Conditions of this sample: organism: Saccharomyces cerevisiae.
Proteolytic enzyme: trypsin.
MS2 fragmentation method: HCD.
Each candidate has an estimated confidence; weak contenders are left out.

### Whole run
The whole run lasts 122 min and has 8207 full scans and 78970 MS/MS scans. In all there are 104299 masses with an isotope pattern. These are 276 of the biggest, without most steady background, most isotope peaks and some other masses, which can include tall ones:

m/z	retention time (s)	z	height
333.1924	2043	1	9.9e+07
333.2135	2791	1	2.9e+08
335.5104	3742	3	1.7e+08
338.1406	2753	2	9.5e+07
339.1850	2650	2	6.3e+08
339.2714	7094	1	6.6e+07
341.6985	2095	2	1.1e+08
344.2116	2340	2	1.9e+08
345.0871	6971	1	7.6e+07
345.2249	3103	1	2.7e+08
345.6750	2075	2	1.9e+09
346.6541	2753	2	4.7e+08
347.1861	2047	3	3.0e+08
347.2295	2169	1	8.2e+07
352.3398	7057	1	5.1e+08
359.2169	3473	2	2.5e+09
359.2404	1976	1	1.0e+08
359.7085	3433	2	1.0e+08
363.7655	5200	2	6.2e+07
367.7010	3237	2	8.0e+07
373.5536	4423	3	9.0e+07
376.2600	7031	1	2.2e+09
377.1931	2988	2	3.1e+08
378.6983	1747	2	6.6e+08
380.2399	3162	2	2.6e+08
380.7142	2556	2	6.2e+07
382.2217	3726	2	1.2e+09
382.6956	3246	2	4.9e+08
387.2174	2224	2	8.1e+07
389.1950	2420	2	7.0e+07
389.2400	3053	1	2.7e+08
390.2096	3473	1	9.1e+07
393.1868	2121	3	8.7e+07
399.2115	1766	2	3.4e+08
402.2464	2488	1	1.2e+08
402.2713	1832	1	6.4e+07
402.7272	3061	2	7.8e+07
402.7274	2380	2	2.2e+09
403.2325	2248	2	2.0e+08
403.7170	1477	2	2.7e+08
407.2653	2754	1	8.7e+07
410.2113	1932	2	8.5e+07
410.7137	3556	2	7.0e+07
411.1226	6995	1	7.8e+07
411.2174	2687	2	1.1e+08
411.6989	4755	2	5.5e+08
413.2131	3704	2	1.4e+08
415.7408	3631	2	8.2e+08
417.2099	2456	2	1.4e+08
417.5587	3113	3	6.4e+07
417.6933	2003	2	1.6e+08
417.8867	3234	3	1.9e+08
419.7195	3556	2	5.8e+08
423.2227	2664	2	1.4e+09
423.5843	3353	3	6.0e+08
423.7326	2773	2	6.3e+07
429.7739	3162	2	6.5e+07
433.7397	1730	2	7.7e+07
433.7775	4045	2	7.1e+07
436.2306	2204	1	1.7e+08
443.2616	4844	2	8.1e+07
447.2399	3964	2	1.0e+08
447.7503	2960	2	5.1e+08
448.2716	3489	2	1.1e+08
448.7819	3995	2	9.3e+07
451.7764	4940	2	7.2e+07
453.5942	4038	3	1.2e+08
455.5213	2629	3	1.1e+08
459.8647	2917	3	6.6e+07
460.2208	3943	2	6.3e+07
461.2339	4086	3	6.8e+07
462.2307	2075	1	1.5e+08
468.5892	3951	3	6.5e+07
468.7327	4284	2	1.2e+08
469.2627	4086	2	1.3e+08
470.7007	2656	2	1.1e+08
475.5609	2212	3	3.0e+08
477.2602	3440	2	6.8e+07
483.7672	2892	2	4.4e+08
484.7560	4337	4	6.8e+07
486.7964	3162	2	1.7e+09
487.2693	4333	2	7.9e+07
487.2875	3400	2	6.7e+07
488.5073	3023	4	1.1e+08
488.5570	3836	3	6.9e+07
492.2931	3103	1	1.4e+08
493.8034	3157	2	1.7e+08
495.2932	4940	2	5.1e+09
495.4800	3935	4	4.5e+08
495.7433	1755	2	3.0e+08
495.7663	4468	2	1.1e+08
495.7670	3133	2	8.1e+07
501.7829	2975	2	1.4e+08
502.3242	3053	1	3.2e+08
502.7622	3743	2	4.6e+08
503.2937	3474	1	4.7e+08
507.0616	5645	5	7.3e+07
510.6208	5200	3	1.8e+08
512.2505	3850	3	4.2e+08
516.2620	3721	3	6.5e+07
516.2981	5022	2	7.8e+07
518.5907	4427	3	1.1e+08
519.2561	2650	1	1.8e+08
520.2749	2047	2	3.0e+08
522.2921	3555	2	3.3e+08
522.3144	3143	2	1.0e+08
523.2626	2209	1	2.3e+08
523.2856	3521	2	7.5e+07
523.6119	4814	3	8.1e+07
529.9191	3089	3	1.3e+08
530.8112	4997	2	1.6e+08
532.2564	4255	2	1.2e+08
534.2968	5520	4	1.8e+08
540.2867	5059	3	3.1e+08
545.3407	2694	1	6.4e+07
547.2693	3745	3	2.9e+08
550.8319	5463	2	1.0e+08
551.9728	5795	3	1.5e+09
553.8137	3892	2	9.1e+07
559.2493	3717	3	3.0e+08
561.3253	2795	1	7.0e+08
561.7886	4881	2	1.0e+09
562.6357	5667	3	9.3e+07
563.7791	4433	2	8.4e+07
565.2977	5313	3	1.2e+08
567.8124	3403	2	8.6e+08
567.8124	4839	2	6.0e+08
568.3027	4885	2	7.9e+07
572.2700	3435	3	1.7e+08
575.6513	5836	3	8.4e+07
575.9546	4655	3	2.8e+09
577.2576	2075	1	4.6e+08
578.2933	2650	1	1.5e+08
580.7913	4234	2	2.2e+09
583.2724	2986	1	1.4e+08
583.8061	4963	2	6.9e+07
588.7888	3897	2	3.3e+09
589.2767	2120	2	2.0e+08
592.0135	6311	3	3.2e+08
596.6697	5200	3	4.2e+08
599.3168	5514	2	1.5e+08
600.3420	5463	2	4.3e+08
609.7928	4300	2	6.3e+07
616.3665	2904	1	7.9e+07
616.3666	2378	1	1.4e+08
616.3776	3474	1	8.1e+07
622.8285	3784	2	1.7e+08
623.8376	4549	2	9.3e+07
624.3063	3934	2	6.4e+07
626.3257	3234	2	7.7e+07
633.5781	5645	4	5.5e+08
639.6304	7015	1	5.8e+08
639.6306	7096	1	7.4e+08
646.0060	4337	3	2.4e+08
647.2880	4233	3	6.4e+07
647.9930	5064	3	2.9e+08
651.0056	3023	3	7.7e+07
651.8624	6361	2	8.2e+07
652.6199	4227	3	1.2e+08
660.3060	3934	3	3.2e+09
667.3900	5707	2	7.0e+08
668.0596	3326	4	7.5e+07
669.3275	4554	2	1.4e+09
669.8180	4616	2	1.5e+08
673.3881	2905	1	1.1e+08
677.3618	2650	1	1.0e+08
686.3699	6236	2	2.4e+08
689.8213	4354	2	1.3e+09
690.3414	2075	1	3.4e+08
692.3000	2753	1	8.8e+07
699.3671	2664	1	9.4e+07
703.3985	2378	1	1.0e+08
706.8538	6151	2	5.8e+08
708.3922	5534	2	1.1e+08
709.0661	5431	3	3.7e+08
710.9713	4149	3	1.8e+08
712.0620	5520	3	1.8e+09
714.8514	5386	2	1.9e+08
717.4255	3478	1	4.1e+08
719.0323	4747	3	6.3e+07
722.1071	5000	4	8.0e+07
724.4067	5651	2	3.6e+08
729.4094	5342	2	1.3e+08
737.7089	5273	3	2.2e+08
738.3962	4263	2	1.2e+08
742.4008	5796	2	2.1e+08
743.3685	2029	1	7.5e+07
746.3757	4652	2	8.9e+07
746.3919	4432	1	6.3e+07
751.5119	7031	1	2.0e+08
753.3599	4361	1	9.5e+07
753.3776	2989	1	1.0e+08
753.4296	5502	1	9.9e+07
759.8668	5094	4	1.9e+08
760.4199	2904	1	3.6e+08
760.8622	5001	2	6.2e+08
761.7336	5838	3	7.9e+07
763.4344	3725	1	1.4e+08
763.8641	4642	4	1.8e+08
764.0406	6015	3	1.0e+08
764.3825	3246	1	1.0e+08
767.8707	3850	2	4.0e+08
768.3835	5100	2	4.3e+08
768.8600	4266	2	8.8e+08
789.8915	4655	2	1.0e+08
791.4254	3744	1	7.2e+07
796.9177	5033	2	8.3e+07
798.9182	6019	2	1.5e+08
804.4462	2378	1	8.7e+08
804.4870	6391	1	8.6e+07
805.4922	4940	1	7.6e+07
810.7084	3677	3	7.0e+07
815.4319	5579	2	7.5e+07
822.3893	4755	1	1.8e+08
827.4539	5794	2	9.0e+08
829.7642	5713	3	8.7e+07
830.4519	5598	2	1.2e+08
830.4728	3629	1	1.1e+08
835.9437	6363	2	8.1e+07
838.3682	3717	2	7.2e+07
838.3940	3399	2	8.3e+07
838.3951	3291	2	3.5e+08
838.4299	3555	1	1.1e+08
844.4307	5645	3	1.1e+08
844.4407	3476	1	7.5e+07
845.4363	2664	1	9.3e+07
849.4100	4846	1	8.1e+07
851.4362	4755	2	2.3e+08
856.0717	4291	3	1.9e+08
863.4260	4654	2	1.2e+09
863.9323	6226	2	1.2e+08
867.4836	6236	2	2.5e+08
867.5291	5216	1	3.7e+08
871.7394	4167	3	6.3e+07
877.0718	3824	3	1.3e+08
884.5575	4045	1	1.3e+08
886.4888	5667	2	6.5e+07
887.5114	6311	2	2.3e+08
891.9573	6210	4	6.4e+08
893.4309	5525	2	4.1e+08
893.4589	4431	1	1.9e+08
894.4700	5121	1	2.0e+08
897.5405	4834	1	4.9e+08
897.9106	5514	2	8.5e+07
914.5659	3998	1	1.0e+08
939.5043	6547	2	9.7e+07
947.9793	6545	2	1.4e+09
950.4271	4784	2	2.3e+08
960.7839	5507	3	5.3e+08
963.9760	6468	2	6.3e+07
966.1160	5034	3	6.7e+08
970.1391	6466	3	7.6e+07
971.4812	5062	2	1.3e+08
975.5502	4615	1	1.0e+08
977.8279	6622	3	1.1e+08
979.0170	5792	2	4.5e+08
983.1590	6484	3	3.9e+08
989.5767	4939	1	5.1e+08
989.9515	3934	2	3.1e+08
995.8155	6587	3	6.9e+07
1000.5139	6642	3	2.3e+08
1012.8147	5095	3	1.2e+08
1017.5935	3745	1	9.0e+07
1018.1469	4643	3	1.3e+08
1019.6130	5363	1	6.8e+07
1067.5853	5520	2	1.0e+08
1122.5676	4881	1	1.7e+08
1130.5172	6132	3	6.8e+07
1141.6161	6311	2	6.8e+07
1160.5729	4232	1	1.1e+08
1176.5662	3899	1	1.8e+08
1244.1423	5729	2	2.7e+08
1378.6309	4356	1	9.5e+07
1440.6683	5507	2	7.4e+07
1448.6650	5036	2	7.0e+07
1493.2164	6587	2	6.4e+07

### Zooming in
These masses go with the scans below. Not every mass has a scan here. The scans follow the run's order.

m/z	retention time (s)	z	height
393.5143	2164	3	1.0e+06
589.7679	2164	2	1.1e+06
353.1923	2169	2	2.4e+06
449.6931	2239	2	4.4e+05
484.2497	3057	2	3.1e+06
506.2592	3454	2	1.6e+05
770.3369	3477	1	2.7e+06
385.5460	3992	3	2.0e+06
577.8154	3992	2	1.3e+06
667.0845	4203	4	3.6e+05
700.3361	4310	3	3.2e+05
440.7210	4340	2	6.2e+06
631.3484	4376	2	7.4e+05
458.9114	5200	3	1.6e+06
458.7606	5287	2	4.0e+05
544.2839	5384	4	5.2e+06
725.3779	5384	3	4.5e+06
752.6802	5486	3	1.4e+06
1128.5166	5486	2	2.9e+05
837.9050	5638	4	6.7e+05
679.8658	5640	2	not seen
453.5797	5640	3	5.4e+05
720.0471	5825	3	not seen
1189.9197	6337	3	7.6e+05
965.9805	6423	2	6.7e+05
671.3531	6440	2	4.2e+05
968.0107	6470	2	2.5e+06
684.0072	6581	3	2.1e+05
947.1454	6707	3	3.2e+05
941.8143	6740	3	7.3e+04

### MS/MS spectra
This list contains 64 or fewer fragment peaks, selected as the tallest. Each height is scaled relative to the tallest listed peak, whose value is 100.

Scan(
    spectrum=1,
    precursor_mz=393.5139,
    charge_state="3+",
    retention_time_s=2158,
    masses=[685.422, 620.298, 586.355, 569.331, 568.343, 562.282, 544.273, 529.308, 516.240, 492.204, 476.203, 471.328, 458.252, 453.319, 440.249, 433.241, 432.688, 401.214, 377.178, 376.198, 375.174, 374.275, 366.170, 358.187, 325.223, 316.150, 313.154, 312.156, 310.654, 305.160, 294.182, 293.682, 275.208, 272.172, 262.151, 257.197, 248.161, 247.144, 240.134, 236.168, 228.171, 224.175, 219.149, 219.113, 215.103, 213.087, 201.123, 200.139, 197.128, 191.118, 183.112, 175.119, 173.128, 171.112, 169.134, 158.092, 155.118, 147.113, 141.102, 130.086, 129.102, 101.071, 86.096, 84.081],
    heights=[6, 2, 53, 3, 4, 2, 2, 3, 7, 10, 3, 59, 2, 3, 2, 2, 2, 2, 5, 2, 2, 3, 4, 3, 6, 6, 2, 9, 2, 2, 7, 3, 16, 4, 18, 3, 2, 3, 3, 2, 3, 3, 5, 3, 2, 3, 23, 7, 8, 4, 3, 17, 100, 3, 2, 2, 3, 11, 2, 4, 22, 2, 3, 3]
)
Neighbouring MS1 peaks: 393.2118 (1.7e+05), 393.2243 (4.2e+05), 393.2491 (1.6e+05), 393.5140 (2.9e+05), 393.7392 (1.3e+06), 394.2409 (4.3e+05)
Assignment: NLSDEKN(+0.98)DSR
Reliability: 99%
Annotation: 262.151 -> y2, 175.119 -> y1, 492.204 -> y4, 200.139 -> a2, 377.178 -> y3, 366.170 -> y6-H2O(2+), 84.081 -> imm K-NH3, 476.203 -> y8(2+), 86.096 -> imm L/I, 158.092 -> y1-NH3, 375.174 -> y6(2+), 310.654 -> y5(2+), 432.688 -> y7(2+), 620.298 -> y5

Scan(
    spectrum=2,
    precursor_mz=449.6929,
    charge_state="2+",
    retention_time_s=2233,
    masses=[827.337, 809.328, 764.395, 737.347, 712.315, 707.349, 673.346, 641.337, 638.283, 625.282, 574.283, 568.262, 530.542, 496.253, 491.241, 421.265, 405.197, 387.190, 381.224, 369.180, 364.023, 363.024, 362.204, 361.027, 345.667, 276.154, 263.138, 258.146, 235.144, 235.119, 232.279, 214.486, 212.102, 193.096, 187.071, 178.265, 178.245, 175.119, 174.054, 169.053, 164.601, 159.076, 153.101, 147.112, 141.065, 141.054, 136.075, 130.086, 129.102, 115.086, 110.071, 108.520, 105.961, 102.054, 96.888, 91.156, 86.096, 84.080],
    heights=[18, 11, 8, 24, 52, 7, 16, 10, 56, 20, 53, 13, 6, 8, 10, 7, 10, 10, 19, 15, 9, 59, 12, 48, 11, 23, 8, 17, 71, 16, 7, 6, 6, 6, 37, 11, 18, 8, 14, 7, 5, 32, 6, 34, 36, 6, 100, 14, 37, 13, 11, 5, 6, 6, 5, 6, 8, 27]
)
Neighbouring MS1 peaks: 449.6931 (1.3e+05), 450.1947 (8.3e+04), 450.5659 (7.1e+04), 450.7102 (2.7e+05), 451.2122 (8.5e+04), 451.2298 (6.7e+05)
Assignment: ADSGYEEK
Reliability: 99%
Annotation: 136.075 -> imm Y, 712.315 -> y6, 187.071 -> b2, 129.102 -> y1-H2O, 147.112 -> y1, 159.076 -> a2, 84.080 -> imm K-NH3, 276.154 -> y2, 625.282 -> y5, 827.337 -> y7, 258.146 -> y2-H2O, 130.086 -> y1-NH3, 568.262 -> y4, 809.328 -> y7-H2O, 405.197 -> y3, 387.190 -> y3-H2O, 102.054 -> imm E

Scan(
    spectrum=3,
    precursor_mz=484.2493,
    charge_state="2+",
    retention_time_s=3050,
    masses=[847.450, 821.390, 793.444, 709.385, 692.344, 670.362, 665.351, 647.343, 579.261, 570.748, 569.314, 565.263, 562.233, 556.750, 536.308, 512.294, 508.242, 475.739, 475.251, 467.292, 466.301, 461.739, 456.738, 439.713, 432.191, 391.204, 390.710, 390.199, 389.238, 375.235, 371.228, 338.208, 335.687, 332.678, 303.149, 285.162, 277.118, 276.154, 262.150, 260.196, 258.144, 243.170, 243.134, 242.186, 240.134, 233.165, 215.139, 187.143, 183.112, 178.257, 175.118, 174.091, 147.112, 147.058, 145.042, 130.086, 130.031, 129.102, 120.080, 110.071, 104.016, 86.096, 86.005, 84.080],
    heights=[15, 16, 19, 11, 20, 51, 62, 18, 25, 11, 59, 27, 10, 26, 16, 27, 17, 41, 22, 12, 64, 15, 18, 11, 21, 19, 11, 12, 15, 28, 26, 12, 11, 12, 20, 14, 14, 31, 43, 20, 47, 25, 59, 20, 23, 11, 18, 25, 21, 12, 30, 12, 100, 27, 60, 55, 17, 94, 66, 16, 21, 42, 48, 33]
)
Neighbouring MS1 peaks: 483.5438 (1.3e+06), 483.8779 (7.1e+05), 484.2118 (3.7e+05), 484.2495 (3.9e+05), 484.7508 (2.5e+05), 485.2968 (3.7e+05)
Assignment: C[+71.0371]KEFIEK
Reliability: 90%
Annotation: 147.112 -> y1, 129.102 -> y1-H2O, 120.080 -> imm F, 665.351 -> y5, 130.086 -> y1-NH3, 258.144 -> y2-H2O, 86.096 -> imm L/I, 475.739 -> prec-NH3(2+), 84.080 -> imm K-NH3, 276.154 -> y2, 147.058 -> a1, 371.228 -> y3-H2O, 579.261 -> b4, 475.251 -> prec-H2O(2+), 432.191 -> b3, 692.344 -> b5, 303.149 -> b2, 793.444 -> y6, 647.343 -> y5-H2O, 821.390 -> b6, 536.308 -> y4, 389.238 -> y3, 562.233 -> b4-NH3

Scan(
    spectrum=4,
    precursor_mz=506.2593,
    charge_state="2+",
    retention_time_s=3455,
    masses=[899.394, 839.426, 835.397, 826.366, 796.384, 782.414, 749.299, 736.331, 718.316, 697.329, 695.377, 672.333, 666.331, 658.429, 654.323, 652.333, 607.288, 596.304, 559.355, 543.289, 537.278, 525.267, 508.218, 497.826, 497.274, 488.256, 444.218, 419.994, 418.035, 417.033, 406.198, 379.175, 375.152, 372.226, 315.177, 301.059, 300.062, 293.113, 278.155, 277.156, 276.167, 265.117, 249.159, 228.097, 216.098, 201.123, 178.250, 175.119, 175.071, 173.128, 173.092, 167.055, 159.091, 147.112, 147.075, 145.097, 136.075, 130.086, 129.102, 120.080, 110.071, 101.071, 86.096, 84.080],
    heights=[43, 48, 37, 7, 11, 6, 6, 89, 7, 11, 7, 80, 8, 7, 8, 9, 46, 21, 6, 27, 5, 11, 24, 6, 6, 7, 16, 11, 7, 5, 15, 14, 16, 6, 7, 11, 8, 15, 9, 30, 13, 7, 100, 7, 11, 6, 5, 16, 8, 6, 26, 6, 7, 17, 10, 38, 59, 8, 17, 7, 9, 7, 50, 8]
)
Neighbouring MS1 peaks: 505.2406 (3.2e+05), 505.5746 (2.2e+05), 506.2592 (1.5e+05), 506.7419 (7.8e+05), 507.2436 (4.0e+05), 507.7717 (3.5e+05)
Assignment: TAGSVASGFSK
Reliability: 99%
Annotation: 839.426 -> y9, 145.097 -> a2, 173.092 -> b2, 596.304 -> y6, 147.112 -> y1, 129.102 -> y1-H2O, 525.267 -> y5, 130.086 -> y1-NH3, 84.080 -> imm K-NH3, 695.377 -> y7, 120.080 -> imm F, 782.414 -> y8

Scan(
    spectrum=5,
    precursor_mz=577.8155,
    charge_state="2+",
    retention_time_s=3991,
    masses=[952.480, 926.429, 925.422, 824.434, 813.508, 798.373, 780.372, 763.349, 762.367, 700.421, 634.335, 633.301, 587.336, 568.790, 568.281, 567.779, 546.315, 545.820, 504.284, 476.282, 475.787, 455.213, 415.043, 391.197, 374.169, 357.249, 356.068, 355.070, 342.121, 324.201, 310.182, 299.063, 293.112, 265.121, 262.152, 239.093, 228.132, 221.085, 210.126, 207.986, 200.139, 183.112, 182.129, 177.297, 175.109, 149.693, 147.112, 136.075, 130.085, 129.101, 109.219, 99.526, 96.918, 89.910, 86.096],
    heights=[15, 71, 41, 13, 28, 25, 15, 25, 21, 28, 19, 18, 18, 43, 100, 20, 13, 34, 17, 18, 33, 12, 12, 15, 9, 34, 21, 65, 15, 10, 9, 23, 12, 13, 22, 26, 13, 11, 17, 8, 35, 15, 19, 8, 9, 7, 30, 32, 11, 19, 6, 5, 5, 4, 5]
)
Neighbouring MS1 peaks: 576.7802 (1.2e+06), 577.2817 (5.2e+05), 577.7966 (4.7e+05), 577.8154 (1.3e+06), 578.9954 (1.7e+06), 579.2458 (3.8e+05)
Assignment: M(+15.99)GHLLTEPLK
Reliability: 99%
Annotation: 568.281 -> b5, 357.249 -> y3, 475.787 -> y8(2+), 147.112 -> y1, 813.508 -> y7, 700.421 -> y6, 798.373 -> b7, 129.101 -> y1-H2O, 587.336 -> y5, 780.372 -> b7-H2O, 342.121 -> b3, 455.213 -> b4, 130.085 -> y1-NH3, 86.096 -> imm L/I

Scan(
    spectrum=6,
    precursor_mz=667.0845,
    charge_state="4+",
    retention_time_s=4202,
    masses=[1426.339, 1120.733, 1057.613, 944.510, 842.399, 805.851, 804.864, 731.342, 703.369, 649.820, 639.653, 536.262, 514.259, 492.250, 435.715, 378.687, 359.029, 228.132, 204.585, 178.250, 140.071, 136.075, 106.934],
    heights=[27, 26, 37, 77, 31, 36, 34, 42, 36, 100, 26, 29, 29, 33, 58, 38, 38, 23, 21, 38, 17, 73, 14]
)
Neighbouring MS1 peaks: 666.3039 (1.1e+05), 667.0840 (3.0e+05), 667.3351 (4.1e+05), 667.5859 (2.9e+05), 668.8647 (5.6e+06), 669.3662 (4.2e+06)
Assignment: YRGHLENISNNYM(+15.99)IGAINAENKK
Reliability: 90%
Annotation: 649.820 -> b11(2+), 944.510 -> y9, 136.075 -> imm Y, 435.715 -> b7(2+), 731.342 -> b12(2+), 378.687 -> b6(2+), 1057.613 -> y10, 703.369 -> y6, 804.864 -> b13(2+), 492.250 -> b8(2+), 514.259 -> b4, 228.132 -> int NI

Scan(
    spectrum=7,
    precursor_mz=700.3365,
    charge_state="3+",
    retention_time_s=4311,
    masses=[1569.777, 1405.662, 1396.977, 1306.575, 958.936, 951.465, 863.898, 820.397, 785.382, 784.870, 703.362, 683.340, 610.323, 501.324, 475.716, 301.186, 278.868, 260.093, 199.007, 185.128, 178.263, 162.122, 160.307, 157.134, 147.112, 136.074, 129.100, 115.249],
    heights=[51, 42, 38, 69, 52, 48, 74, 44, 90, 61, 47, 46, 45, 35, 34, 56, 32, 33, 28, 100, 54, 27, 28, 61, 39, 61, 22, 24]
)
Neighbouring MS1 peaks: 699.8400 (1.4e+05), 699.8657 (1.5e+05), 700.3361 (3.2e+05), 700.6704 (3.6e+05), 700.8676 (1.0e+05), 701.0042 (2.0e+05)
Assignment: LASTSAYVDTDDHIATGYAK
Reliability: 90%
Annotation: 185.128 -> b2, 863.898 -> y16(2+), 1306.575 -> y12, 157.134 -> a2, 136.074 -> imm Y, 784.870 -> y14(2+), 610.323 -> y6, 820.397 -> y15(2+), 1405.662 -> y13, 147.112 -> y1

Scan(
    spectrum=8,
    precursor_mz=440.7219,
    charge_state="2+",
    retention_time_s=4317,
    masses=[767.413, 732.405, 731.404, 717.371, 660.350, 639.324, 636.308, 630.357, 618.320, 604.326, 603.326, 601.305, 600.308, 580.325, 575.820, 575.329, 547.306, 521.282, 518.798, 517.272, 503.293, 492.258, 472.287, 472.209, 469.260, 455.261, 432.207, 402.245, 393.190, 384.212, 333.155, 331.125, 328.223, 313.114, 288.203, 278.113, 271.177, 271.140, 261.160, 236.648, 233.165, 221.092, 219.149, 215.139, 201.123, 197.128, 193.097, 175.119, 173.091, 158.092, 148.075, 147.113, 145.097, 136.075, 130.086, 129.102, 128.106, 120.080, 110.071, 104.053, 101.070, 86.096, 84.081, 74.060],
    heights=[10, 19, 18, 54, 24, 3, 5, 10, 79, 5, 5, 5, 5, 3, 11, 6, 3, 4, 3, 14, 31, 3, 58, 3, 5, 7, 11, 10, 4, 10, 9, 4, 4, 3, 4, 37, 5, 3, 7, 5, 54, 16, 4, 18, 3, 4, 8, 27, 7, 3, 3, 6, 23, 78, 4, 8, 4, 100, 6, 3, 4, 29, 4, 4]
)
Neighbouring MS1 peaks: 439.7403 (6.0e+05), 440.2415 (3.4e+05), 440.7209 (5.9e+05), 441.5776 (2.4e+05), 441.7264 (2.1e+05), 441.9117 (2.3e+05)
Assignment: YGGMPSLR
Reliability: 99%
Annotation: 136.075 -> imm Y, 472.287 -> y4, 717.371 -> y7, 278.113 -> b3, 86.096 -> imm L/I, 175.119 -> y1, 660.350 -> y6, 221.092 -> b2, 432.207 -> prec-NH3(2+), 193.097 -> a2, 455.261 -> y4-NH3, 236.648 -> y4(2+), 603.326 -> y5, 271.177 -> y2-NH3, 288.203 -> y2, 158.092 -> y1-NH3, 104.053 -> imm M

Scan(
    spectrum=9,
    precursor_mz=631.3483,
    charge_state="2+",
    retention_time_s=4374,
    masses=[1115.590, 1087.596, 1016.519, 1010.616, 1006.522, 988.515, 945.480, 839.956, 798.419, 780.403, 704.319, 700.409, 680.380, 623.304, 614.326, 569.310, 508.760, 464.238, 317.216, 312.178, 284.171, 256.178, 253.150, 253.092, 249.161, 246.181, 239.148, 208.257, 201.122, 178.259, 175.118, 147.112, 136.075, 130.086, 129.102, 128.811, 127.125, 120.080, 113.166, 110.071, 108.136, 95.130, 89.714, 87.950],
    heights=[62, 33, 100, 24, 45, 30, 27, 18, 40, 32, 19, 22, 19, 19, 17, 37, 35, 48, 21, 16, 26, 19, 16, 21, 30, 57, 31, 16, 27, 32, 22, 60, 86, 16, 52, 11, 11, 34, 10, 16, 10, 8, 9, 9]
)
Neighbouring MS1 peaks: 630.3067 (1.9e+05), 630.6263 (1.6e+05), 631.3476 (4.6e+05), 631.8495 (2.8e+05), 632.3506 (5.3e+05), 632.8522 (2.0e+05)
Assignment: VRPTDGATFAVK
Reliability: 99%
Annotation: 1016.519 -> b10, 1115.590 -> b11, 147.112 -> y1, 246.181 -> y2, 129.102 -> y1-H2O, 464.238 -> b9-H2O(2+), 1006.522 -> y10, 798.419 -> b8, 569.310 -> b5, 508.760 -> b10(2+), 120.080 -> imm F, 1087.596 -> a11, 780.403 -> b8-H2O, 239.148 -> b2-NH3, 988.515 -> y10-H2O, 945.480 -> b9, 317.216 -> y3, 256.178 -> b2, 130.086 -> y1-NH3

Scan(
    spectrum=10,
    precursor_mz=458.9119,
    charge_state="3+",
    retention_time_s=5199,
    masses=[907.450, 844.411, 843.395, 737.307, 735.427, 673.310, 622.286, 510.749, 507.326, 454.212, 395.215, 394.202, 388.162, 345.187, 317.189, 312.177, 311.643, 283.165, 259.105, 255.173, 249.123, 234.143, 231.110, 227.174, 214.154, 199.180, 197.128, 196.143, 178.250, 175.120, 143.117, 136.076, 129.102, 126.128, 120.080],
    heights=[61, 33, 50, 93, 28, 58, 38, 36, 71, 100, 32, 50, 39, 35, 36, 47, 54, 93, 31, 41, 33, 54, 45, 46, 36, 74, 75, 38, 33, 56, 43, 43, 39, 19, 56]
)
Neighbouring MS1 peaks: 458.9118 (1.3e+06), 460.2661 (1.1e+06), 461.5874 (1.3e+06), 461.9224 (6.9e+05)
Assignment: QLLLGLDYM(+15.99)HR
Reliability: 99%
Annotation: 454.212 -> y7(2+), 737.307 -> y5, 507.326 -> b5-H2O, 673.310 -> y5-CH4SO, 175.120 -> y1, 311.643 -> y4(2+), 312.177 -> y2, 136.076 -> imm Y, 622.286 -> y4, 510.749 -> y8(2+), 214.154 -> a2, 395.215 -> y3-CH4SO, 735.427 -> b7-H2O

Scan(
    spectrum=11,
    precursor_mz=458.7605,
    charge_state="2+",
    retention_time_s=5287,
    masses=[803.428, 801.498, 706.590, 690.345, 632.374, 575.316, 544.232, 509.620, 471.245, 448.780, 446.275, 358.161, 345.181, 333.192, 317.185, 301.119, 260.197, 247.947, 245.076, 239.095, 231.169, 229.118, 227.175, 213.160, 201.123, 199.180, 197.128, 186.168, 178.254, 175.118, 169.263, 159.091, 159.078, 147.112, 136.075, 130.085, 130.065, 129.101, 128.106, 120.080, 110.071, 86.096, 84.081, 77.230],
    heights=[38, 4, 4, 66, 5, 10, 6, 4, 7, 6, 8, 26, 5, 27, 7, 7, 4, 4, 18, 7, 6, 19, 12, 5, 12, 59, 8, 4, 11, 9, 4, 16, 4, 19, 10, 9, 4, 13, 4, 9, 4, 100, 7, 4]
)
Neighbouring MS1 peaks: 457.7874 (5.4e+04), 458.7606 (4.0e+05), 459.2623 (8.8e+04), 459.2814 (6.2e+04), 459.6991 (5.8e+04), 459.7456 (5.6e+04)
Assignment: IIDELWK
Reliability: 99%
Annotation: 86.096 -> imm L/I, 690.345 -> y5, 199.180 -> a2, 803.428 -> y6, 333.192 -> y2, 358.161 -> int IDE, 229.118 -> int ID, 147.112 -> y1, 245.076 -> int DE, 159.091 -> imm W, 129.101 -> y1-H2O, 201.123 -> int ID-CO, 227.175 -> b2, 575.316 -> y4, 130.085 -> y1-NH3, 446.275 -> y3, 471.245 -> b4, 84.081 -> imm K-NH3

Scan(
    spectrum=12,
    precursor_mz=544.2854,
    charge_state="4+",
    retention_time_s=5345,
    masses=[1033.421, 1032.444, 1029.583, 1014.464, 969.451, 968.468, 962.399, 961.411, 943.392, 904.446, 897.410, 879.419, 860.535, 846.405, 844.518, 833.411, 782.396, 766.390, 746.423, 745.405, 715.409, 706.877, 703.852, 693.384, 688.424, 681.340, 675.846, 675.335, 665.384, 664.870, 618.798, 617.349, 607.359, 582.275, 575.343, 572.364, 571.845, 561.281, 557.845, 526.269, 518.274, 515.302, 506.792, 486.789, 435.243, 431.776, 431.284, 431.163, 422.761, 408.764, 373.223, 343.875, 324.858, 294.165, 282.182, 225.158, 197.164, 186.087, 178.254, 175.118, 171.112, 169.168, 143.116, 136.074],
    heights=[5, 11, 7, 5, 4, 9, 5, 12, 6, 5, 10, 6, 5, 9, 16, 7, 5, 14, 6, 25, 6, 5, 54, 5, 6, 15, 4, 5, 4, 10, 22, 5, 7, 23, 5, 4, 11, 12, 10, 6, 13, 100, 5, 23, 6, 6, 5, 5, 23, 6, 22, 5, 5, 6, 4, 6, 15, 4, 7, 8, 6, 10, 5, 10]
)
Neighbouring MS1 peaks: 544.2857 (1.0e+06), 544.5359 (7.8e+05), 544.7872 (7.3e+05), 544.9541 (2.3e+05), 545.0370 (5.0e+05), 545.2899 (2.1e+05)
Assignment: HRPIALGVQGLADTYM(+15.99)M(+15.99)LR
Reliability: 99%
Annotation: 515.302 -> b10(2+), 486.789 -> b9(2+), 582.275 -> y4, 422.761 -> b8(2+), 373.223 -> b7(2+), 844.518 -> b8, 681.340 -> y5-CH4SO, 518.274 -> y4-CH4SO, 961.411 -> y7, 1032.444 -> y8, 571.845 -> b11(2+), 897.410 -> y7-CH4SO, 664.870 -> b13(2+), 136.074 -> imm Y, 175.118 -> y1, 1029.583 -> b10, 607.359 -> b12(2+), 294.165 -> b2, 943.392 -> y7-H2O, 171.112 -> int LG, 688.424 -> b6, 435.243 -> y3, 715.409 -> b14(2+), 324.858 -> b9(3+), 575.343 -> b5, 706.877 -> b14-NH3(2+), 506.792 -> b10-NH3(2+), 143.116 -> int LG-CO, 343.875 -> b10(3+), 186.087 -> int QG, 282.182 -> b8(3+)

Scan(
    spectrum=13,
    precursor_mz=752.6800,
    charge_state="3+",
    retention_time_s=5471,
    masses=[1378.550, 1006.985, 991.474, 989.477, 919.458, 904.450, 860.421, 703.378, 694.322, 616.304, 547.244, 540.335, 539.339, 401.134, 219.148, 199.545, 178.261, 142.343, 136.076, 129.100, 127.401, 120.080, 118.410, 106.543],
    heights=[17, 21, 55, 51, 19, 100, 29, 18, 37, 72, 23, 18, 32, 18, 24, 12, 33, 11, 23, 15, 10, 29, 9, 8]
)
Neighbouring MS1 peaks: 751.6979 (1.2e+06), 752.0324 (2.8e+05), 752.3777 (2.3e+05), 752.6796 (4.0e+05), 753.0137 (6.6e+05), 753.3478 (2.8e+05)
Assignment: RGSDLSPFEM(+15.99)ESPLFEENR
Reliability: 90%
Annotation: 904.450 -> y7, 616.304 -> b6, 991.474 -> y8, 989.477 -> b9, 694.322 -> y5, 120.080 -> imm F, 860.421 -> b8, 547.244 -> y4

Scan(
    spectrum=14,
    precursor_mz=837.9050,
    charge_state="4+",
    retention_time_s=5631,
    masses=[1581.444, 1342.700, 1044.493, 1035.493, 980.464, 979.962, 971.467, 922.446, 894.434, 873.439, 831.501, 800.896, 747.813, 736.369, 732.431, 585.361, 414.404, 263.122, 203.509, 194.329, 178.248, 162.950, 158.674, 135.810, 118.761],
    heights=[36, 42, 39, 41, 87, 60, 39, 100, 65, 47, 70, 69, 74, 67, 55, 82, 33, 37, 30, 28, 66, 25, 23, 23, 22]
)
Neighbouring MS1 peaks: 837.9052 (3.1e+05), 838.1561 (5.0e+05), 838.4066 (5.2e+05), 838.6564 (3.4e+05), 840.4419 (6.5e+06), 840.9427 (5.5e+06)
Assignment: KTELIFVDDNSQDGSVEEVDALAHQGYNVR
Reliability: 90%
Annotation: 922.446 -> y17(2+), 980.464 -> y18(2+) iso1, 585.361 -> b5, 831.501 -> b7, 800.896 -> y14(2+), 736.369 -> y6, 979.962 -> y18(2+), 732.431 -> b6, 873.439 -> y7, 1342.700 -> y12, 1035.493 -> y19-NH3(2+), 971.467 -> y18-NH3(2+), 1044.493 -> b19-H2O(2+)

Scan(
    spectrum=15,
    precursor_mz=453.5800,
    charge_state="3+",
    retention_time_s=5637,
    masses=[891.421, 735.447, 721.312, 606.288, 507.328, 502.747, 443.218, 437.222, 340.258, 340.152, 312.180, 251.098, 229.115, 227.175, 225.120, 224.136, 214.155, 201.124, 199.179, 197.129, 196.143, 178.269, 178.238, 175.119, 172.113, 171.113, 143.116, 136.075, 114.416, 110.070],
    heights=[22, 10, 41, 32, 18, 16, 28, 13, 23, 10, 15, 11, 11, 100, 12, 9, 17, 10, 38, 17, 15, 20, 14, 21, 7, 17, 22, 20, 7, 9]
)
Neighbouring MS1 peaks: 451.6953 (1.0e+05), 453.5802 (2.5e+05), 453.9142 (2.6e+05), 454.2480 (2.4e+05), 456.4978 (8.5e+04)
Compared with scan 10, this peptide measures about 16.00 Da lighter. The peaks in common include that scan's y1 and y2. Moved by the same mass, divided by the ion's charge: that scan's y4 to 606.288, y5 to 721.312, y8(2+) to 502.747.
Assignment: QLLLGLDYMHR
Reliability: 99%
Annotation: 227.175 -> int LL, 721.312 -> y5, 606.288 -> y4, 443.218 -> y3, 891.421 -> y7, 175.119 -> y1, 136.075 -> imm Y, 507.328 -> b5-H2O, 214.155 -> a2, 171.113 -> int LG, 502.747 -> y8(2+), 312.180 -> y2, 225.120 -> b2-NH3, 735.447 -> b7-H2O, 110.070 -> imm H, 224.136 -> b2-H2O

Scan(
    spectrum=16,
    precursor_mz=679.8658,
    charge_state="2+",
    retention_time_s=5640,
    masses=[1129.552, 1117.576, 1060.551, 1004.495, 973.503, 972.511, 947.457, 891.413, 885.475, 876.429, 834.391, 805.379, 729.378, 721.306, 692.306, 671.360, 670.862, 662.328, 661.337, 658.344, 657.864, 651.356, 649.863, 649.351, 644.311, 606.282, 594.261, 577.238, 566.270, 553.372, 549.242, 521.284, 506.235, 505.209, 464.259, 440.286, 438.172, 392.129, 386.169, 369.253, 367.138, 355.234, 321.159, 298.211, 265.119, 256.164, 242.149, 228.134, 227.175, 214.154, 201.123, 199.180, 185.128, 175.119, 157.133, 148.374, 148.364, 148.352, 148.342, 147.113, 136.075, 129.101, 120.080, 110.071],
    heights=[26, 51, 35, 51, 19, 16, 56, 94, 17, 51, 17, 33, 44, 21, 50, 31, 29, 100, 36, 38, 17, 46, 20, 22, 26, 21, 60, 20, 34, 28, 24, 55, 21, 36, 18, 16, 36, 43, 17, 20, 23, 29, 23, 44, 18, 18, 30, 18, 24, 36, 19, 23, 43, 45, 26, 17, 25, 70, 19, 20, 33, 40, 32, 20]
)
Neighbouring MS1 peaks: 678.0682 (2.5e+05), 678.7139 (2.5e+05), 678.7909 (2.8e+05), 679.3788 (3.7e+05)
Same neutral mass as scan 15, at another charge and at about the same time. The peaks in common include scan 15's y1, y4, y5 and y7.
Assignment: QLLLGLDYMHR
Reliability: 99%
Annotation: 891.413 -> y7, 1004.495 -> y8, 1117.576 -> y9, 175.119 -> y1, 214.154 -> a2, 136.075 -> imm Y, 671.360 -> prec-H2O(2+) iso1, 242.149 -> b2, 670.862 -> prec-H2O(2+), 355.234 -> b3, 606.282 -> y4, 721.306 -> y5, 110.071 -> imm H, 834.391 -> y6

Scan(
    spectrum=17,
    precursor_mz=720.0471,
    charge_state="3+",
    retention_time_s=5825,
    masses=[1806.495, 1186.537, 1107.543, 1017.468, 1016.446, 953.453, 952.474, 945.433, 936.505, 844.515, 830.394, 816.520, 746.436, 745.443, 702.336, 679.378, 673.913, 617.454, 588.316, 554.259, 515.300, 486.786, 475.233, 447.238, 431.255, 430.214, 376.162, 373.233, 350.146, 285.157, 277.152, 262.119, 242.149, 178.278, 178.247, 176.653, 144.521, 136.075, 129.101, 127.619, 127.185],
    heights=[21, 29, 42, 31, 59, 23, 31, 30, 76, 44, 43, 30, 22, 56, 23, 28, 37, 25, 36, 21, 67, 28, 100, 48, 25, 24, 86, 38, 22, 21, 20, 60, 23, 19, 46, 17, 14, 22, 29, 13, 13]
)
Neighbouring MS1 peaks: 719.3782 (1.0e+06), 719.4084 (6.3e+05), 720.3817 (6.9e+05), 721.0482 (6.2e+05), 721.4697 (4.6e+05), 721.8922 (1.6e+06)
Assignment: HRPIALGVQGLADTYMM(+15.99)LR
Reliability: 45%
Alternatives: HRPIALGVQGLADTYM(+15.99)MLR (45%)
Annotation for the leading candidate: 515.300 -> b10(2+), 1016.446 -> y8, 745.443 -> b7, 844.515 -> b8, 830.394 -> y6, 373.233 -> b7(2+), 945.433 -> y7, 816.520 -> a8, 1186.537 -> y10, 486.786 -> b9(2+), 242.149 -> int ALG, 136.075 -> imm Y, 285.157 -> int GVQ

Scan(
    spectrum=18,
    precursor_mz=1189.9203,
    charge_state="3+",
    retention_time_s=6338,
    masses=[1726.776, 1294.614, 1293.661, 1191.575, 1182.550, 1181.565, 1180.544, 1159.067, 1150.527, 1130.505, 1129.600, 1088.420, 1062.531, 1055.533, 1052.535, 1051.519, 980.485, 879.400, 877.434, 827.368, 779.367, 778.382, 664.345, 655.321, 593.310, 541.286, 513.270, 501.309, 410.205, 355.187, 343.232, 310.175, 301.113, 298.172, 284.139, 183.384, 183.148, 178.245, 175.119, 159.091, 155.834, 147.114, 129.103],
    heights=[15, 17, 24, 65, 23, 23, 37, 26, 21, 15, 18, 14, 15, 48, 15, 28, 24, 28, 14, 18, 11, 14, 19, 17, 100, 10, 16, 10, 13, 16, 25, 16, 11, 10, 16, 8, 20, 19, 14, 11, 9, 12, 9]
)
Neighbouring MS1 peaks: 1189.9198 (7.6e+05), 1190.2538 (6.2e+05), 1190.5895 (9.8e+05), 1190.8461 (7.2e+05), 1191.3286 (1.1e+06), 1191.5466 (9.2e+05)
Assignment: VGYNPKTVPFVPISGWNGDNMIEATTNAPWYK picked at isotope +1
Reliability: 85%
Annotation: 593.310 -> y4, 1180.544 -> y10, 1051.519 -> y9, 980.485 -> y8, 1293.661 -> y11, 664.345 -> y5, 827.368 -> y14(2+), 655.321 -> int PISGWN, 310.175 -> y2, 778.382 -> y6, 147.114 -> y1, 159.091 -> imm W, 129.103 -> a2

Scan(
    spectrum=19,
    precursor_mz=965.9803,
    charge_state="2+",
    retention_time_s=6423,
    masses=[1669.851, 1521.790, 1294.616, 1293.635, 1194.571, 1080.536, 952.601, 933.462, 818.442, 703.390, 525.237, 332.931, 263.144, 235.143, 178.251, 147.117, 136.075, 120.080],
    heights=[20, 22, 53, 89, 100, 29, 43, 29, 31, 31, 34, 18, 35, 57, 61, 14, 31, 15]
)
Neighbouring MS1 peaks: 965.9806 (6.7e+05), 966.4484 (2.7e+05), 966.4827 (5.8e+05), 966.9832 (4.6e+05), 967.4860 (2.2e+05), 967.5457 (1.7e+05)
Assignment: YVFDIVNFDDSNTLIR
Reliability: 90%
Annotation: 1194.571 -> y10, 1293.635 -> y11, 235.143 -> a2, 263.144 -> b2, 525.237 -> b4, 818.442 -> y7, 136.075 -> imm Y, 933.462 -> y8, 1080.536 -> y9, 120.080 -> imm F

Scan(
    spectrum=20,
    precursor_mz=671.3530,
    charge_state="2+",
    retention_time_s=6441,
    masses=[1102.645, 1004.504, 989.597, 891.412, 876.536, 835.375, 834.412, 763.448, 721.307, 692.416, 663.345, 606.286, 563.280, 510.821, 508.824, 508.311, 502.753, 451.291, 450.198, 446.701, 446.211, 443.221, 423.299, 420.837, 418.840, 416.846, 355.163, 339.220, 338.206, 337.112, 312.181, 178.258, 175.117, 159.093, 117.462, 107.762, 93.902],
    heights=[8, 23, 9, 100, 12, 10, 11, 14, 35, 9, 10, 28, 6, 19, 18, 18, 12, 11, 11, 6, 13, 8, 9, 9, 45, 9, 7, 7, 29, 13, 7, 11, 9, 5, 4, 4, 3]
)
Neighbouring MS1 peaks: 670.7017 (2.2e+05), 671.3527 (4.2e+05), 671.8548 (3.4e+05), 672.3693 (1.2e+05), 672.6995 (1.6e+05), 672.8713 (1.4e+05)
Against scan 16, this peptide measures about 17.03 Da lighter. Shared peaks include scan 16's y1, y4, y5, y7 and y8. Shifted by that mass: scan 16's b3 to 338.206.
Assignment: (-17.03)-QLLLGLDYMHR
Reliability: 99%
Annotation: 891.412 -> y7, 721.307 -> y5, 338.206 -> b3, 606.286 -> y4, 1004.504 -> y8, 508.311 -> b5, 446.211 -> y7(2+), 502.753 -> y8(2+), 451.291 -> b4, 175.117 -> y1, 423.299 -> a4, 443.221 -> y3, 312.181 -> y2

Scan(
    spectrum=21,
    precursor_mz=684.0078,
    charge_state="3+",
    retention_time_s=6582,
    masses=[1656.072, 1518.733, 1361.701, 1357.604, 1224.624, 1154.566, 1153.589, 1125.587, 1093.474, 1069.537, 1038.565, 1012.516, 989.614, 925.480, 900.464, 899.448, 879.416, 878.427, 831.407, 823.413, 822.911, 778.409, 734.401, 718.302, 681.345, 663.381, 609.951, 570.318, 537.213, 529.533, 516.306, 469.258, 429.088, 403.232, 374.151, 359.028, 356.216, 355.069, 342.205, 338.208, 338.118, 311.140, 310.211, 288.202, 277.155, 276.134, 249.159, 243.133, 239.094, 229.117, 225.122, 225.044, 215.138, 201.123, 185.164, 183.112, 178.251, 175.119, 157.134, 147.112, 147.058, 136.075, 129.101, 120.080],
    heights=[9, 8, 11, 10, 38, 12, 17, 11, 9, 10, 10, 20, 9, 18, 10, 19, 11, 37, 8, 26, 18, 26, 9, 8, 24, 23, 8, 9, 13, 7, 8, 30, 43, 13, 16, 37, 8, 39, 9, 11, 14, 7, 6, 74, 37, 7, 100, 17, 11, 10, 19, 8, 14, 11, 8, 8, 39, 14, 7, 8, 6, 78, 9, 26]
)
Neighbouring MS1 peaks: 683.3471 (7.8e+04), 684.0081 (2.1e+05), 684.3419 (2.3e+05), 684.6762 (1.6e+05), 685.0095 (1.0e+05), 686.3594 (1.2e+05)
Assignment: YLEPWHADIFDFIDIR
Reliability: 99%
Annotation: 249.159 -> a2, 136.075 -> imm Y, 288.202 -> y2, 1224.624 -> y10, 878.427 -> y14-H2O(2+), 277.155 -> b2, 778.409 -> y6, 120.080 -> imm F, 823.413 -> y13(2+) iso1, 681.345 -> y11(2+), 663.381 -> y5, 225.122 -> int LE-H2O, 822.911 -> y13(2+), 925.480 -> y7, 243.133 -> int LE, 1153.589 -> y9, 215.138 -> int LE-CO, 175.119 -> y1, 403.232 -> y3, 879.416 -> b7-H2O, 201.123 -> int DI-CO, 229.117 -> int DI, 1038.565 -> y8, 342.205 -> int IDI

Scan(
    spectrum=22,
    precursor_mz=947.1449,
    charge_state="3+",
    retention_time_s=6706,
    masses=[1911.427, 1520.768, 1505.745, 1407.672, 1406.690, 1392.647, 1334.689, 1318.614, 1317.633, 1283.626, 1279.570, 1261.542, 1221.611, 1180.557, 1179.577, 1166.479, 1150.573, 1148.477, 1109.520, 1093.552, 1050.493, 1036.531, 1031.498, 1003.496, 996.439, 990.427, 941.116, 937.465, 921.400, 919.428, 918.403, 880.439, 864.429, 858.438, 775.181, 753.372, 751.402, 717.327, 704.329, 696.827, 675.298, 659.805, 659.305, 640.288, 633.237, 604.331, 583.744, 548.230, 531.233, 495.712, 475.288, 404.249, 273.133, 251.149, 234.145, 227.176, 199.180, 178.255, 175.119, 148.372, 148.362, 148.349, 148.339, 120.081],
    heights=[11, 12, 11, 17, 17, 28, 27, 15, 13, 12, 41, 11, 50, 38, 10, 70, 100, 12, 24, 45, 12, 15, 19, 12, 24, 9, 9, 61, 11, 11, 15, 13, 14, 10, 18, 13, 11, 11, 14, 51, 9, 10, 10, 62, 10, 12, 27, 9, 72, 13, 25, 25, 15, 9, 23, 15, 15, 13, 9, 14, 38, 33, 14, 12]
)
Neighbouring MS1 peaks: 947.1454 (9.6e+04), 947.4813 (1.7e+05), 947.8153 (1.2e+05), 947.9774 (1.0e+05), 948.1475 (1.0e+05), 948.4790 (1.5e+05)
Assignment: M[+15.9949]ITGTSQADC[+71.0371]AILIIAGGVGEFEAGISK
Reliability: 90%
Annotation: 1150.573 -> y12, 1166.479 -> b11, 937.465 -> y9, 1221.611 -> y13, 1093.552 -> y11, 1279.570 -> b12, 1392.647 -> b13, 1334.689 -> y14, 404.249 -> y4, 475.288 -> y5, 234.145 -> y2, 199.180 -> int IL-CO, 227.176 -> int IL, 1036.531 -> y10, 880.439 -> y8, 120.081 -> imm F, 1148.477 -> b11-H2O, 604.331 -> y6, 921.400 -> b9, 751.402 -> y7, 1261.542 -> b12-H2O, 1505.745 -> b14, 717.327 -> b7-H2O

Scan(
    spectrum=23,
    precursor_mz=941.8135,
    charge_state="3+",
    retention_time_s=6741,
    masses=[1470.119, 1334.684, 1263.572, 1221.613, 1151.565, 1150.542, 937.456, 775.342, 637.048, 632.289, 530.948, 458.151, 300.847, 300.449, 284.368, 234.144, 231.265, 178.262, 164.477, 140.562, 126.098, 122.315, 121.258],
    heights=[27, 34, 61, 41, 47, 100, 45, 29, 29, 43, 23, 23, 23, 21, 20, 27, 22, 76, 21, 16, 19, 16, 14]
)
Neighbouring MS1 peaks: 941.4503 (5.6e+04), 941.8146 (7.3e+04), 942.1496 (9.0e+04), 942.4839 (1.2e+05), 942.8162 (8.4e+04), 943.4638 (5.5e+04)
Against scan 22, this peptide measures about 15.99 Da lighter. Recurring here: scan 22's y2, y9, y13 and y14. Shifted by that mass: that scan's b12 to 1263.572.
Assignment: MITGTSQADC[+71.0371]AILIIAGGVGEFEAGISK
Reliability: 60%
Annotation: 1263.572 -> b12, 937.456 -> y9, 1221.613 -> y13, 1334.684 -> y14, 234.144 -> y2

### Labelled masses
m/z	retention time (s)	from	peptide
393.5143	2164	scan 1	NLSDEKN(+0.98)DSR
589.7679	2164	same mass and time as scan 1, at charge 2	NLSDEKN(+0.98)DSR
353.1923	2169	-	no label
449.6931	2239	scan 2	ADSGYEEK
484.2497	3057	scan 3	C[+71.0371]KEFIEK
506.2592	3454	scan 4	TAGSVASGFSK
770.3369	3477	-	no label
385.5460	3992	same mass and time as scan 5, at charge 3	M(+15.99)GHLLTEPLK
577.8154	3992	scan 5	M(+15.99)GHLLTEPLK
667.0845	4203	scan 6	YRGHLENISNNYM(+15.99)IGAINAENKK
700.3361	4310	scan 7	LASTSAYVDTDDHIATGYAK
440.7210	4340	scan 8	YGGMPSLR
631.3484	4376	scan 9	VRPTDGATFAVK
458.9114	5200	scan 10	QLLLGLDYM(+15.99)HR
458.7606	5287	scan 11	IIDELWK
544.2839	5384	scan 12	HRPIALGVQGLADTYM(+15.99)M(+15.99)LR
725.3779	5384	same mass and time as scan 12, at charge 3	HRPIALGVQGLADTYM(+15.99)M(+15.99)LR
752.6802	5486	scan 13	RGSDLSPFEM(+15.99)ESPLFEENR
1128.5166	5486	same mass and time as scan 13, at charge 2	RGSDLSPFEM(+15.99)ESPLFEENR
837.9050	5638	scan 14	KTELIFVDDNSQDGSVEEVDALAHQGYNVR
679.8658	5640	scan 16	QLLLGLDYMHR
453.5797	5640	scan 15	QLLLGLDYMHR
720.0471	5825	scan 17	HRPIALGVQGLADTYMM(+15.99)LR (site uncertain)
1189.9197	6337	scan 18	VGYNPKTVPFVPISGWNGDNMIEATTNAPWYK picked at isotope +1
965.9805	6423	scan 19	YVFDIVNFDDSNTLIR
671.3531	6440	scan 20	(-17.03)-QLLLGLDYMHR
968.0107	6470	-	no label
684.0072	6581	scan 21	YLEPWHADIFDFIDIR
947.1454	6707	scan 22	M[+15.9949]ITGTSQADC[+71.0371]AILIIAGGVGEFEAGISK
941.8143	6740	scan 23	MITGTSQADC[+71.0371]AILIIAGGVGEFEAGISK (uncertain)